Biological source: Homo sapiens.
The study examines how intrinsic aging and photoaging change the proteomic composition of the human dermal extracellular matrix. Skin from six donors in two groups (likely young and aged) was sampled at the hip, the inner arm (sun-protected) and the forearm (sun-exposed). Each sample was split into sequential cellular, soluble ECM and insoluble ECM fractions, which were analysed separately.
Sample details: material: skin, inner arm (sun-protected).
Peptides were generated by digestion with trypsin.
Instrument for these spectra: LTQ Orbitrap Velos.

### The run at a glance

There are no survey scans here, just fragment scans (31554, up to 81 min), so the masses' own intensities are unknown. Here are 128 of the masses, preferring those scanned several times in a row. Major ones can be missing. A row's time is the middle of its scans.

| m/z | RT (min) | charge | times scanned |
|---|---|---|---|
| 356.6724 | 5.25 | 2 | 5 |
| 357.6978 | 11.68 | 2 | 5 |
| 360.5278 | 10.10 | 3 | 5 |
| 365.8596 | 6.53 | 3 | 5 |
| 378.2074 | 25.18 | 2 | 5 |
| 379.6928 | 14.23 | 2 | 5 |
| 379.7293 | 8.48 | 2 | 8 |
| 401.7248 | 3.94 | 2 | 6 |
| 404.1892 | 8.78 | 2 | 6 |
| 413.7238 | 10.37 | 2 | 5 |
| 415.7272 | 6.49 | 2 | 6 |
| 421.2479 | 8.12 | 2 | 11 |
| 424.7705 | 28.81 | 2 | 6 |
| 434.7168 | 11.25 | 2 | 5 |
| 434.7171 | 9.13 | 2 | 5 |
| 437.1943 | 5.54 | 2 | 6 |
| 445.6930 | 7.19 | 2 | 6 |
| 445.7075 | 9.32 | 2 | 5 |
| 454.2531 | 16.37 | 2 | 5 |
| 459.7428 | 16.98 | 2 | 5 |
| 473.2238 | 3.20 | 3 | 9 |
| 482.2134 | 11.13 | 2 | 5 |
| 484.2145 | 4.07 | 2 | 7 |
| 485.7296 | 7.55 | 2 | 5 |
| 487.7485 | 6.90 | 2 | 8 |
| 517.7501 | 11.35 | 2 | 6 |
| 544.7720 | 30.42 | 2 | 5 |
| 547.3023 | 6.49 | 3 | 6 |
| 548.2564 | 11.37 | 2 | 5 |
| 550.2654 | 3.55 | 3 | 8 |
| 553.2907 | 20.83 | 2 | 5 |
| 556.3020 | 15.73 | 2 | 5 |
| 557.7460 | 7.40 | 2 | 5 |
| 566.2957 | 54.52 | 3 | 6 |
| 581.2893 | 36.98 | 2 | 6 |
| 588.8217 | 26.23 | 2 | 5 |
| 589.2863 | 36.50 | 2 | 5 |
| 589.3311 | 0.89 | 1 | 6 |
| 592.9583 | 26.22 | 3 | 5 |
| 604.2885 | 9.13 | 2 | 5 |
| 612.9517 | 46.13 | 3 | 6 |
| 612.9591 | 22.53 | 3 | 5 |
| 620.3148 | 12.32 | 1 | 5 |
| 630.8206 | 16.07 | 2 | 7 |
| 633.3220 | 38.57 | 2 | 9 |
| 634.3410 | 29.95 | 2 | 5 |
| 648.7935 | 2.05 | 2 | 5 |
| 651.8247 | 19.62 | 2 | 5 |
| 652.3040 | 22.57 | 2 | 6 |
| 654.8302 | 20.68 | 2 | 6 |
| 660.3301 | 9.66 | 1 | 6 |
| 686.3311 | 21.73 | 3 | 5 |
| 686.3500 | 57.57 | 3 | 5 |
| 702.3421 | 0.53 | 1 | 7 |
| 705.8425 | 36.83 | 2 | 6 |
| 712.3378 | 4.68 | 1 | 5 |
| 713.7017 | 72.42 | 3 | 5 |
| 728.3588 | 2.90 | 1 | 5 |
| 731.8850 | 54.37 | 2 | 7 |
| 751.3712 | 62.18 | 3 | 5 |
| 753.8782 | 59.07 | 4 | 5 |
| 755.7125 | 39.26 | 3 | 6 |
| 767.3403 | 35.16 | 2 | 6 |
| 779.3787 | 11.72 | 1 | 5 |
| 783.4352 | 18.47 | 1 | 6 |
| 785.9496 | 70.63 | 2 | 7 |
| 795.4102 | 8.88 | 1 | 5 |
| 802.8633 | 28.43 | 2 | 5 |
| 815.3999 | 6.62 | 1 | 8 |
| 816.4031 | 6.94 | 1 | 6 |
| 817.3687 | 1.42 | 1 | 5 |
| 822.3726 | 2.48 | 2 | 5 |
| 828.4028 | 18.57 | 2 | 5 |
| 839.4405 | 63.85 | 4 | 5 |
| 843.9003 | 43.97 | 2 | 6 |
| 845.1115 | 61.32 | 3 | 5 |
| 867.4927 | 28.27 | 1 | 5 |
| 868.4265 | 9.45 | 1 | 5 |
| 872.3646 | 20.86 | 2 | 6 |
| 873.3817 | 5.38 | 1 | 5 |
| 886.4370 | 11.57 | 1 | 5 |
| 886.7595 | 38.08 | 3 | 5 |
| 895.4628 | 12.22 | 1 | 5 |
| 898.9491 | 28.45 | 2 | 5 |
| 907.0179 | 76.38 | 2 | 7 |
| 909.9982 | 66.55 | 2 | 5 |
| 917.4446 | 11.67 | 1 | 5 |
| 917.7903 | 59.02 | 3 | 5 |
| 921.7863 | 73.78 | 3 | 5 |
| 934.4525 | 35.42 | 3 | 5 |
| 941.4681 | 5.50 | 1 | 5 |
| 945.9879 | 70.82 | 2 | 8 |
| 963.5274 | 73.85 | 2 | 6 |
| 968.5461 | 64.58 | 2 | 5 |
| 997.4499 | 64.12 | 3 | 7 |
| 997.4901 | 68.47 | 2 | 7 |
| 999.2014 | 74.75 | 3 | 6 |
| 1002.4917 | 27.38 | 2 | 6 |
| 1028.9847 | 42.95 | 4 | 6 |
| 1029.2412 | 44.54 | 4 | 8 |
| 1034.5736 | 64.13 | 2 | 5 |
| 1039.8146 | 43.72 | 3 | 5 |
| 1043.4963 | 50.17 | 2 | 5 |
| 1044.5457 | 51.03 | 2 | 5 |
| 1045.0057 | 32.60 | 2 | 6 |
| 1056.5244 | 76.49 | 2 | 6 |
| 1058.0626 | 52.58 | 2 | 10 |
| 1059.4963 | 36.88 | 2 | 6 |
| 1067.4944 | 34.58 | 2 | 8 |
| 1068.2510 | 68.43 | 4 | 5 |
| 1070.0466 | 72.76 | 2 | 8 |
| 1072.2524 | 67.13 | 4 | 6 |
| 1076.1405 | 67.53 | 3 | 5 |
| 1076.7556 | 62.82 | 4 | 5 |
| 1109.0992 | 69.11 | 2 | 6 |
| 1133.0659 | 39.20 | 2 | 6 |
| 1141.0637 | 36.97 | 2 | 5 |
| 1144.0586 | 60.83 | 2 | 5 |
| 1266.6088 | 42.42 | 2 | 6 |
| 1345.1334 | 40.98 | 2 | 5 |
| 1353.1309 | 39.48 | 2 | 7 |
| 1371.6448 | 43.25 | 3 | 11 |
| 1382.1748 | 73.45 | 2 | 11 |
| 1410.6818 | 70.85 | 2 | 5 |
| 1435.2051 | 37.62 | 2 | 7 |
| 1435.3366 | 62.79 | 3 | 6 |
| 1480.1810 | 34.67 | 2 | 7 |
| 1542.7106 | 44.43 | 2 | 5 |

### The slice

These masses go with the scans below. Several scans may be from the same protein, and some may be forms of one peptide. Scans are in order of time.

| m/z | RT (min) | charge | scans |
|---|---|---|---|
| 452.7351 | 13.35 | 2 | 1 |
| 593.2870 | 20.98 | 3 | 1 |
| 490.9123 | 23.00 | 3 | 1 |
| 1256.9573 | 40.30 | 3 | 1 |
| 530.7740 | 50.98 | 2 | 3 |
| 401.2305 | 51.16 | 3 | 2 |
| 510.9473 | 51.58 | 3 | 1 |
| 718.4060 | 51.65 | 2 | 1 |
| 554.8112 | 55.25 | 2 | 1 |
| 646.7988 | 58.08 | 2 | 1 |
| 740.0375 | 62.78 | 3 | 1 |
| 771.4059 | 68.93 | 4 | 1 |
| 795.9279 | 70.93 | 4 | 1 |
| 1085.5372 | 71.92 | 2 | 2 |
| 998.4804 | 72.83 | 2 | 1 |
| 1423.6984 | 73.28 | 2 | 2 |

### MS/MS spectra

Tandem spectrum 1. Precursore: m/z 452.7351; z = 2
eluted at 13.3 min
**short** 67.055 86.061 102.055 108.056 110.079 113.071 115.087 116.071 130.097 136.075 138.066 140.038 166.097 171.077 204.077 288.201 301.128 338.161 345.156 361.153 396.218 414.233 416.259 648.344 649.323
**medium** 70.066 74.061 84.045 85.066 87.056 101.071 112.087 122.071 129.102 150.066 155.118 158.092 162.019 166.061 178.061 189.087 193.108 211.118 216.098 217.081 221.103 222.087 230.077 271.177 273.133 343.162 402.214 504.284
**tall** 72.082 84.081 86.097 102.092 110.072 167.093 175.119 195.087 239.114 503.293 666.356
Peak labels: 175.119 -> y1, 288.201 -> y2, 416.259 -> y3, 503.293 -> y4, 666.356 -> y5, 402.214 -> y6^2+, 239.114 -> b2, 158.092 -> y1-NH3, 271.177 -> y2-NH3, 648.344 -> y5-H2O, 649.323 -> y5-NH3, 221.103 -> b2-H2O, 74.061 -> a1, 211.118 -> a2, 84.045 -> imm(Q-NH3), 86.097 -> imm(L/I), 101.071 -> imm(Q), 110.072 -> imm(H), 112.087 -> imm(R-NH3), 136.075 -> imm(Y)
Proposed peptide: THYSQLR
Confidence: 0.99

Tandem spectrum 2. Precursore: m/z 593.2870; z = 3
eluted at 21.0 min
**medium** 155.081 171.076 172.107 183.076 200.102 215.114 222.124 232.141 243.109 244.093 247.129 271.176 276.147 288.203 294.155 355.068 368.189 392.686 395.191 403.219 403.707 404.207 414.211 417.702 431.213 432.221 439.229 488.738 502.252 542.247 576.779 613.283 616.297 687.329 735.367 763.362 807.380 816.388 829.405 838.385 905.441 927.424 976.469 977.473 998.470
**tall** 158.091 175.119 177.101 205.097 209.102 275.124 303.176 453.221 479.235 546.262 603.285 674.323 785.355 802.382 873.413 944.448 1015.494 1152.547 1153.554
Peak labels: none made
Proposed peptide: no reliable match

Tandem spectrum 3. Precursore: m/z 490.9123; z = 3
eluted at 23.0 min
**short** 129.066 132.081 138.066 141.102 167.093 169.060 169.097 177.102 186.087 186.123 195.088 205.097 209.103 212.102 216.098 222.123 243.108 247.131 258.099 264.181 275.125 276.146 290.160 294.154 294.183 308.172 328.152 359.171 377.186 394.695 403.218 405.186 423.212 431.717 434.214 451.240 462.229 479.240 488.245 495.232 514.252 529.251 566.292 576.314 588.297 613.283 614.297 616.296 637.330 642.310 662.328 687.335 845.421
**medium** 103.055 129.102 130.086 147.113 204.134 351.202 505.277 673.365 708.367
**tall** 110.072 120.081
Peak labels: 147.113 -> y1, 204.134 -> y2, 351.202 -> y3, 566.292 -> y5, 637.330 -> y6, 708.367 -> y7, 845.421 -> y8, 423.212 -> y8^2+, 662.328 -> y13^2+, 205.097 -> b2, 129.102 -> y1-H2O, 130.086 -> y1-NH3, 186.123 -> y2-H2O, 462.229 -> y4-NH3, 177.102 -> a2, 186.087 -> int(GQ), 209.103 -> int(HA), 216.098 -> int(SQ), 243.108 -> int(GQG), 247.131 -> int(HH-CO), 275.125 -> int(HH), 294.154 -> int(GVH), 110.072 -> imm(H), 120.081 -> imm(F)
Proposed peptide: FGQGVHHAASQFGK
Confidence: 0.99

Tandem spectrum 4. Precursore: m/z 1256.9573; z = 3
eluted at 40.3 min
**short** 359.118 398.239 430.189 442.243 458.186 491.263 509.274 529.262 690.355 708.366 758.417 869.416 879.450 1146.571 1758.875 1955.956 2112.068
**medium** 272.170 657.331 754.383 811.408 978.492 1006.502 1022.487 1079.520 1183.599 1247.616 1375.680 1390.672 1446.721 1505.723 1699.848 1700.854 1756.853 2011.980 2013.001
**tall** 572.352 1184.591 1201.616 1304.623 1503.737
Peak labels: none made
Proposed peptide: not identified

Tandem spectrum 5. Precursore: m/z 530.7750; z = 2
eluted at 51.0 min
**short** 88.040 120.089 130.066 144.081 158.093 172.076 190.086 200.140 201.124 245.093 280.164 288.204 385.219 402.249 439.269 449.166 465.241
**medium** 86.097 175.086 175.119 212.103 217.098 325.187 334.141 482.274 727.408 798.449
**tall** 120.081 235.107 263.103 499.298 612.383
Peak labels: 175.119 -> y1, 288.204 -> y2, 402.249 -> y3, 499.298 -> y4, 612.383 -> y5, 727.408 -> y6, 798.449 -> y7, 263.103 -> b2, 334.141 -> b3, 449.166 -> b4, 158.093 -> y1-NH3, 385.219 -> y3-NH3, 482.274 -> y4-NH3, 245.093 -> b2-H2O, 88.040 -> a1, 235.107 -> a2, 212.103 -> int(PN), 325.187 -> int(IPN), 86.097 -> imm(L/I), 120.081 -> imm(F)
Proposed peptide: DFADIPNLR
Confidence: 0.99

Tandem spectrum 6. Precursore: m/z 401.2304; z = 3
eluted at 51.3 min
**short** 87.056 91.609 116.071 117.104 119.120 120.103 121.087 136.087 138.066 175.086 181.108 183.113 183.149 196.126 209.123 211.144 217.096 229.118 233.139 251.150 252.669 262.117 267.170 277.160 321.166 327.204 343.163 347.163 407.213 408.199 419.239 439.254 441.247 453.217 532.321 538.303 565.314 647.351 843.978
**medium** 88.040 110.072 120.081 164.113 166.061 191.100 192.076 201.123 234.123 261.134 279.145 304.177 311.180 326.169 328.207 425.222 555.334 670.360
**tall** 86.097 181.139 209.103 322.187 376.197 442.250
Peak labels: 181.139 -> y1, 328.207 -> y2, 442.250 -> y3, 555.334 -> y4, 670.360 -> y5, 209.103 -> b2, 322.187 -> b3, 419.239 -> b4, 532.321 -> b5, 647.351 -> b6, 164.113 -> y1-NH3, 311.180 -> y2-NH3, 425.222 -> y3-NH3, 538.303 -> y4-NH3, 304.177 -> b3-H2O, 181.108 -> a2, 183.149 -> int(LP-CO), 201.123 -> int(LD-CO), 211.144 -> int(LP), 229.118 -> int(LD), 234.123 -> int(NF-CO), 251.150 -> int(HL), 262.117 -> int(NF), 326.169 -> int(PLD), 343.163 -> int(DIN), 439.254 -> int(LPLD), 86.097 -> imm(L/I), 87.056 -> imm(N), 88.040 -> imm(D), 110.072 -> imm(H), 120.081 -> imm(F)
Proposed peptide: AHLPLDINFR[Label:13C(6)]
Confidence: 0.99

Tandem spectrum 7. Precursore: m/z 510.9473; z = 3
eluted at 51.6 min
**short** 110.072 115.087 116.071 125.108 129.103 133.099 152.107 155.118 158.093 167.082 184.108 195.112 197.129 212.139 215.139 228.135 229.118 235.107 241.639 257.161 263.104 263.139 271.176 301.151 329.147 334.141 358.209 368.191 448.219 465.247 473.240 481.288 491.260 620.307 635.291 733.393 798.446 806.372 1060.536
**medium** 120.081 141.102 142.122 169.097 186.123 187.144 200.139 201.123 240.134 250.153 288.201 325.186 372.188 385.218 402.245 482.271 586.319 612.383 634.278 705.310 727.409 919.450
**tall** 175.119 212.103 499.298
Compared with scan 5, this peptide measures about 470.28 Da heavier. The peaks in common include scan 5's y1, y2, y3, y4, y5, y6 and y7. Moved by the same mass: scan 5's b2 to 733.393 (b6 here), b4 to 919.450 (b8 here).
Peak labels: 175.119 -> y1, 288.201 -> y2, 402.245 -> y3, 499.298 -> y4, 250.153 -> y4^2+, 612.383 -> y5, 727.409 -> y6, 798.446 -> y7, 1060.536 -> y9, 215.139 -> b2, 586.319 -> b5, 733.393 -> b6, 919.450 -> b8, 158.093 -> y1-NH3, 271.176 -> y2-NH3, 385.218 -> y3-NH3, 481.288 -> y4-H2O, 482.271 -> y4-NH3, 241.639 -> y4-NH3^2+, 197.129 -> b2-H2O, 187.144 -> a2, 184.108 -> int(PN-CO), 200.139 -> int(NL-CO), 201.123 -> int(DI-CO), 212.103 -> int(PN), 228.135 -> int(NL), 229.118 -> int(DI), 235.107 -> int(DF-CO), 257.161 -> int(AK[Carbamidomethyl]), 263.104 -> int(DF), 301.151 -> int(K[Carbamidomethyl]D), 325.186 -> int(IPN), 334.141 -> int(DFA), 358.209 -> int(TAK[Carbamidomethyl]), 372.188 -> int(AK[Carbamidomethyl]D), 448.219 -> int(K[Carbamidomethyl]DF), 120.081 -> imm(F)
Proposed peptide: LTAK[Carbamidomethyl]DFADIPNLR
Confidence: 0.70

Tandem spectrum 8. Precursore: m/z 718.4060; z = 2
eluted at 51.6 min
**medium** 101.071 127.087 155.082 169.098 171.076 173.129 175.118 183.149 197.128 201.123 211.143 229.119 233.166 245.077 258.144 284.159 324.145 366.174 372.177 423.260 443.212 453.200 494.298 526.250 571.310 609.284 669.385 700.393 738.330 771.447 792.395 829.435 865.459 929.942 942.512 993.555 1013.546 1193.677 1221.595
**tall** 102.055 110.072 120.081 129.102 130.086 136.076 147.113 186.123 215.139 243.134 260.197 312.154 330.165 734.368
Peak labels: none made
Proposed peptide: no reliable match

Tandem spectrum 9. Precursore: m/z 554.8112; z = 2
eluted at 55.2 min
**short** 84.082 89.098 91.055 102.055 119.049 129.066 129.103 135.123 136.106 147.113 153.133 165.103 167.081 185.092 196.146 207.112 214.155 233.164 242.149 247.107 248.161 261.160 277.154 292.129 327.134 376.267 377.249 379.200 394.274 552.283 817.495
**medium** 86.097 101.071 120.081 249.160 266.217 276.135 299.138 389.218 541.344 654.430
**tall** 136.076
Peak labels: 153.133 -> y1, 266.217 -> y2, 394.274 -> y3, 654.430 -> y5, 817.495 -> y6, 292.129 -> b2, 135.123 -> y1-H2O, 136.106 -> y1-NH3, 376.267 -> y3-H2O, 377.249 -> y3-NH3, 214.155 -> int(LQ-CO), 233.164 -> int(FL-CO), 242.149 -> int(LQ), 261.160 -> int(FL), 389.218 -> int(FLQ), 552.283 -> int(QYFL), 86.097 -> imm(L/I), 101.071 -> imm(Q), 120.081 -> imm(F), 136.076 -> imm(Y)
Proposed peptide: YQYFLQIK[Label:13C(6)]
Confidence: 0.70

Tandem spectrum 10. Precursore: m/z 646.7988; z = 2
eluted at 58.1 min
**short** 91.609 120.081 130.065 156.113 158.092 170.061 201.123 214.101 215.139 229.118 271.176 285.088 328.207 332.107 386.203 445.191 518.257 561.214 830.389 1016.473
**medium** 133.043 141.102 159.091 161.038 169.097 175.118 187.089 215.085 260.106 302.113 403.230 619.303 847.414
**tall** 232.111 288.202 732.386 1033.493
Peak labels: 175.118 -> y1, 288.202 -> y2, 403.230 -> y3, 518.257 -> y4, 619.303 -> y5, 732.386 -> y6, 847.414 -> y7, 1033.493 -> y8, 260.106 -> b2, 561.214 -> b4, 158.092 -> y1-NH3, 271.176 -> y2-NH3, 386.203 -> y3-NH3, 830.389 -> y7-NH3, 1016.473 -> y8-NH3, 133.043 -> a1, 232.111 -> a2, 201.123 -> int(DL-CO), 215.139 -> int(LT), 229.118 -> int(DL), 302.113 -> int(WD), 332.107 -> int(TDD), 445.191 -> int(DLTD), 159.091 -> imm(W)
Proposed peptide: C[Carbamidomethyl]VWDLTDDLR
Confidence: 0.99

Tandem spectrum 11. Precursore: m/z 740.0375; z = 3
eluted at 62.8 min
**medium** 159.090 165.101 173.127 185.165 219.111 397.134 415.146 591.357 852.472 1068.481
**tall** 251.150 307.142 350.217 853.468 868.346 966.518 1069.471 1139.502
Peak labels: 307.142 -> y2, 868.346 -> y7, 1139.502 -> y10, 350.217 -> b3, 591.357 -> b5, 852.472 -> b7, 966.518 -> b8, 185.165 -> a2, 251.150 -> int(IH), 415.146 -> int(TD[Dehydrated]DT)
Proposed peptide: VIHLQFNNIASITD[Dehydrated]DTFC[Carbamidomethyl]K
Confidence: 0.15
Next best: VIHLQFNNIASITDD[Dehydrated]TFC[Carbamidomethyl]K (0.15); VIHLQFNNIASIT[Dehydrated]DDTFC[Carbamidomethyl]K (0.05); VIHLQFNNIASITDDT[Dehydrated]FC[Carbamidomethyl]K (0.05)

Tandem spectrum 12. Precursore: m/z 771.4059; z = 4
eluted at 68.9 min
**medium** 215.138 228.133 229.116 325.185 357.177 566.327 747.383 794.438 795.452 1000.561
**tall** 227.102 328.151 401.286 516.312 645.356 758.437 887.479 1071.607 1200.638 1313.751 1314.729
Peak labels: 401.286 -> y3, 516.312 -> y4, 645.356 -> y5, 758.437 -> y6, 887.479 -> y7, 1000.561 -> y8, 1071.607 -> y9, 1200.638 -> y10, 229.116 -> b2, 215.138 -> int(TL), 227.102 -> int(PE), 228.133 -> int(LN), 328.151 -> int(PET), 357.177 -> int(LNE)
Proposed peptide: DLPETLNELHLDHNKIQ[Deamidated]AIELEDLLR
Confidence: 0.55
Next best: DLPETLNELHLDHN[Deamidated]KIQAIELEDLLR (0.15); DLPETLN[Deamidated]ELHLDHNKIQAIELEDLLR (0.15)

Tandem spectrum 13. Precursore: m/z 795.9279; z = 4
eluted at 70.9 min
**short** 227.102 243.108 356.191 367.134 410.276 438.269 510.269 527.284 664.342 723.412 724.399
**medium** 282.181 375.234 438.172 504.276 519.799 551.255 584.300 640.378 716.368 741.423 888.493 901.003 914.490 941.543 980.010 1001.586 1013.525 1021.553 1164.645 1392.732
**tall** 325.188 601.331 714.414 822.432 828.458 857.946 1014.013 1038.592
Peak labels: 375.234 -> y3, 504.276 -> y4, 601.331 -> y5, 714.414 -> y6, 828.458 -> y7, 941.543 -> y8, 1038.592 -> y9, 519.799 -> y9^2+, 640.378 -> b5, 741.423 -> b6, 888.493 -> b7, 1001.586 -> b8, 1164.645 -> b9, 822.432 -> b13^2+, 857.946 -> b14^2+, 914.490 -> b15^2+, 584.300 -> y5-NH3, 282.181 -> b2-NH3, 510.269 -> b4-NH3, 723.412 -> b6-H2O, 724.399 -> b6-NH3, 1013.525 -> b17-H2O^2+, 1014.013 -> b17-NH3^2+, 227.102 -> int(PE), 325.188 -> int(PLN), 367.134 -> int(DHN), 438.172 -> int(DHNA), 438.269 -> int(PLNL)
Proposed peptide: K[Carbamidomethyl]LNNLTFLYLDHNALESVPLNLPESLR
Confidence: 0.35
Next best: [Carbamidomethyl]-KLNNLTFLYLDHNALESVPLNLPESLR (0.35)

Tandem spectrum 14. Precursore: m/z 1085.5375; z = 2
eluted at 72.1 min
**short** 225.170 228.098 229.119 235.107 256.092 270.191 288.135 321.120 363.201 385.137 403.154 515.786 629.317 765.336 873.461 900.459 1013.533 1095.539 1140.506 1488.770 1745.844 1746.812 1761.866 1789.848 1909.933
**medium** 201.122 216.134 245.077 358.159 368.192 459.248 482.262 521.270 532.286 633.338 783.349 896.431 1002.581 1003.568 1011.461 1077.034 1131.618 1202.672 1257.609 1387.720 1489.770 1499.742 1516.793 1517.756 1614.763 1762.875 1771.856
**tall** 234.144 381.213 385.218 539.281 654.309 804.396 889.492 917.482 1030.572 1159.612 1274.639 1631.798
Peak labels: 234.144 -> y2, 381.213 -> y3, 482.262 -> y4, 539.281 -> y5, 654.309 -> y6, 783.349 -> y7, 896.431 -> y8, 1011.461 -> y9, 1140.506 -> y10, 270.191 -> b2, 385.218 -> b3, 532.286 -> b4, 633.338 -> b5, 804.396 -> b7, 917.482 -> b8, 1030.572 -> b9, 515.786 -> b9^2+, 1159.612 -> b10, 1274.639 -> b11, 1387.720 -> b12, 1631.798 -> b14, 1789.848 -> b16, 216.134 -> y2-H2O, 363.201 -> y3-H2O, 521.270 -> y5-H2O, 765.336 -> y7-H2O, 368.192 -> b3-NH3, 900.459 -> b8-NH3, 1013.533 -> b9-NH3, 1257.609 -> b11-NH3, 629.317 -> b11-NH3^2+, 1499.742 -> b13-NH3, 1614.763 -> b14-NH3, 1771.856 -> b16-H2O, 889.492 -> a8, 1131.618 -> a10, 1761.866 -> a16, 1077.034 -> prec-NH3^2+, 201.122 -> int(LD-CO), 229.119 -> int(LD), 235.107 -> int(FS), 245.077 -> int(ED), 358.159 -> int(IED), 1762.875 -> a16 iso1
Proposed peptide: RLDFTGNLIEDIEDGTFSK
Confidence: 0.99

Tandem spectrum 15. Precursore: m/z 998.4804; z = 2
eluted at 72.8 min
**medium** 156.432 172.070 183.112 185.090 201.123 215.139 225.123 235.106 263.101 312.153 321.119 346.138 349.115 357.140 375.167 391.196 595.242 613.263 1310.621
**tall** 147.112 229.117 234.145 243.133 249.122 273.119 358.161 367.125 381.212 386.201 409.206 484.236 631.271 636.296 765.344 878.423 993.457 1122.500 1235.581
Peak labels: 147.112 -> y1, 234.145 -> y2, 381.212 -> y3, 636.296 -> y6, 765.344 -> y7, 878.423 -> y8, 993.457 -> y9, 1122.500 -> y10, 1235.581 -> y11, 229.117 -> b2, 631.271 -> b6-NH3, 201.123 -> a2, 172.070 -> int(GN), 215.139 -> int(IE-CO), 225.123 -> int(IE-H2O), 235.106 -> int(FS), 243.133 -> int(IE), 249.122 -> int(FT), 263.101 -> int(DF), 273.119 -> int(TGN), 358.161 -> int(IED), 386.201 -> int(TGNL)
Proposed peptide: LDFTGNLIEDIED[Dehydrated]GTFSK
Confidence: 0.60
Next best: LDFTGNLIEDIEDGT[Dehydrated]FSK (0.25)

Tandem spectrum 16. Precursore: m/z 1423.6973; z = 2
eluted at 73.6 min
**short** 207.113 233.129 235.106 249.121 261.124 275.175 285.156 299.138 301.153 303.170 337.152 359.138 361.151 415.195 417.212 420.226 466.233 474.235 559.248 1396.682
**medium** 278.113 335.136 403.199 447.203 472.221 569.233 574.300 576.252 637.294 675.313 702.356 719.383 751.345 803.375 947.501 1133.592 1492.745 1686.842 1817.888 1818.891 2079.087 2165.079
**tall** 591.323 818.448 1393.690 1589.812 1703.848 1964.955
Peak labels: 591.323 -> y5, 719.383 -> y6, 818.448 -> y7, 947.501 -> y8, 1393.690 -> y11, 1492.745 -> y12, 1589.812 -> y13, 1703.848 -> y14, 1817.888 -> y15, 1964.955 -> y16, 2165.079 -> y18, 235.106 -> b2, 569.233 -> b5, 574.300 -> y5-NH3, 702.356 -> y6-NH3, 1686.842 -> y14-NH3, 751.345 -> b7-H2O, 207.113 -> a2, 233.129 -> int(PY-CO), 249.121 -> int(TF), 261.124 -> int(PY), 278.113 -> int(YN), 285.156 -> int(NGI), 335.136 -> int(YNG), 415.195 -> int(WEV), 417.212 -> int(PATF), 447.203 -> int(PYW), 675.313 -> int(PYWEV), 803.375 -> int(PYWEVQ), 1818.891 -> y15 iso1
Proposed peptide: AYYNGISLFNNPVPYWEVQPATFR
Confidence: 0.99

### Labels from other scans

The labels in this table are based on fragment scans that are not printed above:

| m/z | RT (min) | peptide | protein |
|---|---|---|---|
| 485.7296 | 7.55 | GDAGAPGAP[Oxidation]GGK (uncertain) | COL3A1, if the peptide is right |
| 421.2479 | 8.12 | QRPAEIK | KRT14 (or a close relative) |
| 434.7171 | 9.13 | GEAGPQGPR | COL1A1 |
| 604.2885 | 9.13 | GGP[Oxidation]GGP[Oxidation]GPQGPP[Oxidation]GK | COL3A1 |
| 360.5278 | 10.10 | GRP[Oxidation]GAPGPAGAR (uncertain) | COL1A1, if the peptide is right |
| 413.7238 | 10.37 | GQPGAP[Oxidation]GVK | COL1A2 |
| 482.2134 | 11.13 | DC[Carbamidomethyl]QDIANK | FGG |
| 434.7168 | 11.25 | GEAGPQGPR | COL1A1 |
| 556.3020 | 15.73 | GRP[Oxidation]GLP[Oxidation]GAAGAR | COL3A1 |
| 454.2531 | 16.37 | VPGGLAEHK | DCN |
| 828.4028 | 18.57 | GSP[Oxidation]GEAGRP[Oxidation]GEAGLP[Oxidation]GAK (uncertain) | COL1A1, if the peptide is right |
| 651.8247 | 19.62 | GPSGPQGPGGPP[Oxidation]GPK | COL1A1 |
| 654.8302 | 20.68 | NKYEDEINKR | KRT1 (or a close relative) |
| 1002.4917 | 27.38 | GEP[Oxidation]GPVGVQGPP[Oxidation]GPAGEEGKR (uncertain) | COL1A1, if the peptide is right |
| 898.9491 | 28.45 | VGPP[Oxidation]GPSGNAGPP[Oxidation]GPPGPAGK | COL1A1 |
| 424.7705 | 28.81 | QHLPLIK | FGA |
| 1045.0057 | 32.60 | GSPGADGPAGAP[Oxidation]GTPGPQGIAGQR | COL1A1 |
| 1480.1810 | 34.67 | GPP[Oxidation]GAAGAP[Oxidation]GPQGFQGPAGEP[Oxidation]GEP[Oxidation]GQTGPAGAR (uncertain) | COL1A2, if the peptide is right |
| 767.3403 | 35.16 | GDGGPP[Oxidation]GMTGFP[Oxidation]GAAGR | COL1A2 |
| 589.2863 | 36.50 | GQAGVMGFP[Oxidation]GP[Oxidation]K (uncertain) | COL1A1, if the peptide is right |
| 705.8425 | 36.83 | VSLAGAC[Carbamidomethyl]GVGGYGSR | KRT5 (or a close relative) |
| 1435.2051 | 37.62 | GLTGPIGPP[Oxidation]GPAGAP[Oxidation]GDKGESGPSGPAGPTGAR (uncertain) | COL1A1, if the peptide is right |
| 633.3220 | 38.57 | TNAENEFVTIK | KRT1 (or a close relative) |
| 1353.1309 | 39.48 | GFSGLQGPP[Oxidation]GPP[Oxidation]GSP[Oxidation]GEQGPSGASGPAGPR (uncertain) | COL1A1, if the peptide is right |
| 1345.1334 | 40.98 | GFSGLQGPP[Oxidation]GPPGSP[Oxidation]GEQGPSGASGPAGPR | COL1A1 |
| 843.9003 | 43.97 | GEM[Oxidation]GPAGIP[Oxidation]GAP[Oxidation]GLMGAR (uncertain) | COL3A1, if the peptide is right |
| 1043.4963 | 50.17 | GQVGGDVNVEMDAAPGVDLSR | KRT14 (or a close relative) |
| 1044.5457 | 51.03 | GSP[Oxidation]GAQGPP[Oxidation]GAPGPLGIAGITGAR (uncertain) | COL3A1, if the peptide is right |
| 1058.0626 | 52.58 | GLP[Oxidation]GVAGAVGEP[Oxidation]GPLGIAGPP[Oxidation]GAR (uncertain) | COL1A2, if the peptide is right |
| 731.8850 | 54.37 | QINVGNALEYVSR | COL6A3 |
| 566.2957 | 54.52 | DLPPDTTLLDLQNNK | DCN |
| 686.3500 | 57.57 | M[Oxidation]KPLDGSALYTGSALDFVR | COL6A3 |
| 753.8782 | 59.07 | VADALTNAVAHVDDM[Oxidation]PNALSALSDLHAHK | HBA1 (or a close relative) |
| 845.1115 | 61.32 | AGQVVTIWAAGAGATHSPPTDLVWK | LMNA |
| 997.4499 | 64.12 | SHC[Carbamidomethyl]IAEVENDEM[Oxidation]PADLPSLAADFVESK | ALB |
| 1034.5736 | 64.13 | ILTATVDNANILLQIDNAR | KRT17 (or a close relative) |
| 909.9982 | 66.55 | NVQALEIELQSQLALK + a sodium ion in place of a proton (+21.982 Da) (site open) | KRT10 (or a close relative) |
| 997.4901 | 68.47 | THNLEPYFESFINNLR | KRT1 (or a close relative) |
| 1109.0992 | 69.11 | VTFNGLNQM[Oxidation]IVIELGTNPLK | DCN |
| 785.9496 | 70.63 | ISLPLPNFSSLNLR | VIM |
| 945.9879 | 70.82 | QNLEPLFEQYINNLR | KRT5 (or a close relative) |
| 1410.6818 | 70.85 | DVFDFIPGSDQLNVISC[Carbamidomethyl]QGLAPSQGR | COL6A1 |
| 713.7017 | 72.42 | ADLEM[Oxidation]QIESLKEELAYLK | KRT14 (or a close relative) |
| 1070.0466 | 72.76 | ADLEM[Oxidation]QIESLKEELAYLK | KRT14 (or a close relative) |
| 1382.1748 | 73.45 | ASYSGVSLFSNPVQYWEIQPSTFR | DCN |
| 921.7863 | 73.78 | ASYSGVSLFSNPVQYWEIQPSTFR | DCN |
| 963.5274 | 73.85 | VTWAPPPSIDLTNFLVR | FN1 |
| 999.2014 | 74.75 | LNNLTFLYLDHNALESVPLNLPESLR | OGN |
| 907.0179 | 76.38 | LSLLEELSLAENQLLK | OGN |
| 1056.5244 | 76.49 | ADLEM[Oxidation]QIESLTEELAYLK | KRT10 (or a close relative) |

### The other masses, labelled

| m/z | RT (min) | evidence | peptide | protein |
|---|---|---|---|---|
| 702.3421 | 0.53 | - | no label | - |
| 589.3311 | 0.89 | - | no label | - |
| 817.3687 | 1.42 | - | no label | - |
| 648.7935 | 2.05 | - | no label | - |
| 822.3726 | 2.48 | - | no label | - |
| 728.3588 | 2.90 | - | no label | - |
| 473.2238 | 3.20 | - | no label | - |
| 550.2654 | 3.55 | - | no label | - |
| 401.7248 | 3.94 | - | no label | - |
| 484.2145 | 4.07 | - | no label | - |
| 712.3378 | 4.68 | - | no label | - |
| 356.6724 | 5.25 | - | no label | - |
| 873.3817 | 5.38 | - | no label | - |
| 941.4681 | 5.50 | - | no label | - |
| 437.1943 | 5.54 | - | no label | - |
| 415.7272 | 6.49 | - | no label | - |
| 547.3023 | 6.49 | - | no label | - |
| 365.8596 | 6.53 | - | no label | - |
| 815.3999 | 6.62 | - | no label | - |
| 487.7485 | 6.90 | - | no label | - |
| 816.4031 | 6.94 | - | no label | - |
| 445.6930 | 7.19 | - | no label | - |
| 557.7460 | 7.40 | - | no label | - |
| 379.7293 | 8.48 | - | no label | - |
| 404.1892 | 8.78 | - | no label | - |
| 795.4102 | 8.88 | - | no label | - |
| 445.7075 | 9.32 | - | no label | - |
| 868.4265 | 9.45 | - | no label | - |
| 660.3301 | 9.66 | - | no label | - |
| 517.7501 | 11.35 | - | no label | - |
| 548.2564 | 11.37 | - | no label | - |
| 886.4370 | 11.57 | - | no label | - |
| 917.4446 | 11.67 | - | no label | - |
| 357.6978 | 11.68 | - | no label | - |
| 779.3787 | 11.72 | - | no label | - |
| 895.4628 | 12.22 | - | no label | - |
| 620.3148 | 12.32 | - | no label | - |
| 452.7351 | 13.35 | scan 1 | THYSQLR | PLIN1 |
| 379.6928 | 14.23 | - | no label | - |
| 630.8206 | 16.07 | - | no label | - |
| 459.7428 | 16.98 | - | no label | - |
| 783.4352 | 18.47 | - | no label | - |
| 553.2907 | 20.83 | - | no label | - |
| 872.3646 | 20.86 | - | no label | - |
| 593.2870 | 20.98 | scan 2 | no label | - |
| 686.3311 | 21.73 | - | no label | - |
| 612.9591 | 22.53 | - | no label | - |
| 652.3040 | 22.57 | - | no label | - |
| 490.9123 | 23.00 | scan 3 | FGQGVHHAASQFGK | SBSN |
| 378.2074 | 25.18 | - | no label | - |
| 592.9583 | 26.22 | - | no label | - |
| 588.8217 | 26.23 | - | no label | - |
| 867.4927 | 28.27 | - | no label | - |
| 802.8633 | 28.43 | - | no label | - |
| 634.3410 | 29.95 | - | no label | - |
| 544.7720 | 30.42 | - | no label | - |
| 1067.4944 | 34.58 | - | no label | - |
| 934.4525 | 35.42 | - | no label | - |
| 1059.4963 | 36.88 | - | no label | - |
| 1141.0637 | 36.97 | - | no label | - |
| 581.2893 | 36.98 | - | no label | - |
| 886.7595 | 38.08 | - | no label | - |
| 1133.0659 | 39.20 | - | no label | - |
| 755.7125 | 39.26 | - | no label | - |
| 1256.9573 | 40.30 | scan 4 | no label | - |
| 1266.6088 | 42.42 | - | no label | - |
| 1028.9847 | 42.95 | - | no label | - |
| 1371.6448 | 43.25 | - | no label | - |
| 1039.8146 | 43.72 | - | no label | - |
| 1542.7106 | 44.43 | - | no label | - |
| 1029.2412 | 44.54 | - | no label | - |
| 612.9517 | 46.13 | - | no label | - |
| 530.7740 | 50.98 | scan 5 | DFADIPNLR | OGN |
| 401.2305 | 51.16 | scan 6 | AHLPLDINFR[Label:13C(6)] | LAMA4 |
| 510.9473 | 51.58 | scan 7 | LTAK[Carbamidomethyl]DFADIPNLR (uncertain) | OGN, if the peptide is right |
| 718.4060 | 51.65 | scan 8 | no label | - |
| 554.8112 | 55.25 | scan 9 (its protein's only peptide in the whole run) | YQYFLQIK[Label:13C(6)] (uncertain) | PTPN4, if the peptide is right (rests on one peptide) |
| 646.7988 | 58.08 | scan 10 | C[Carbamidomethyl]VWDLTDDLR | LAMA4 |
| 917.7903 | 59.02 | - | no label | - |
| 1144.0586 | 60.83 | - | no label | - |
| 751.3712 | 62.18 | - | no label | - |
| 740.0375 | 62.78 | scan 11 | VIHLQFNNIASITD[Dehydrated]DTFC[Carbamidomethyl]K (only a guess) | OGN, if the peptide is right |
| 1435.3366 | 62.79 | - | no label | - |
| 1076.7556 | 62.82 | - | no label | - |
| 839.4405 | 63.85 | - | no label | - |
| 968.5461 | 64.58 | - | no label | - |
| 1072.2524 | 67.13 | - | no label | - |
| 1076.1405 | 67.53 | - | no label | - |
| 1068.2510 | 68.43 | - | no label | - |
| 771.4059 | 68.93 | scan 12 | DLPETLNELHLDHNKIQ[Deamidated]AIELEDLLR (site uncertain) | BGN |
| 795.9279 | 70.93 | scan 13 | K[Carbamidomethyl]LNNLTFLYLDHNALESVPLNLPESLR (only a guess) | OGN, if the peptide is right |
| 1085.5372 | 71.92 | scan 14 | RLDFTGNLIEDIEDGTFSK | OGN |
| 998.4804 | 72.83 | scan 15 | LDFTGNLIEDIED[Dehydrated]GTFSK (site uncertain) | OGN |
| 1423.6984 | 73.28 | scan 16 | AYYNGISLFNNPVPYWEVQPATFR | BGN |

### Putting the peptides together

- Scans 5, 14 and 15: 3 peptides of Mimecan (OGN, P20774). These scans cover residues 138-165 of its 298 residues. Scans 7, 11 and 13 may belong here too.
- Scans 6 and 10: 2 peptides of Laminin subunit alpha-4 (LAMA4, Q16363). These scans cover residues 276-285 and 1190-1199 of its 1823 residues.
- Scans 12 and 16: 2 peptides of Biglycan (BGN, P21810). These scans cover residues 226-251 and 330-353 of its 368 residues.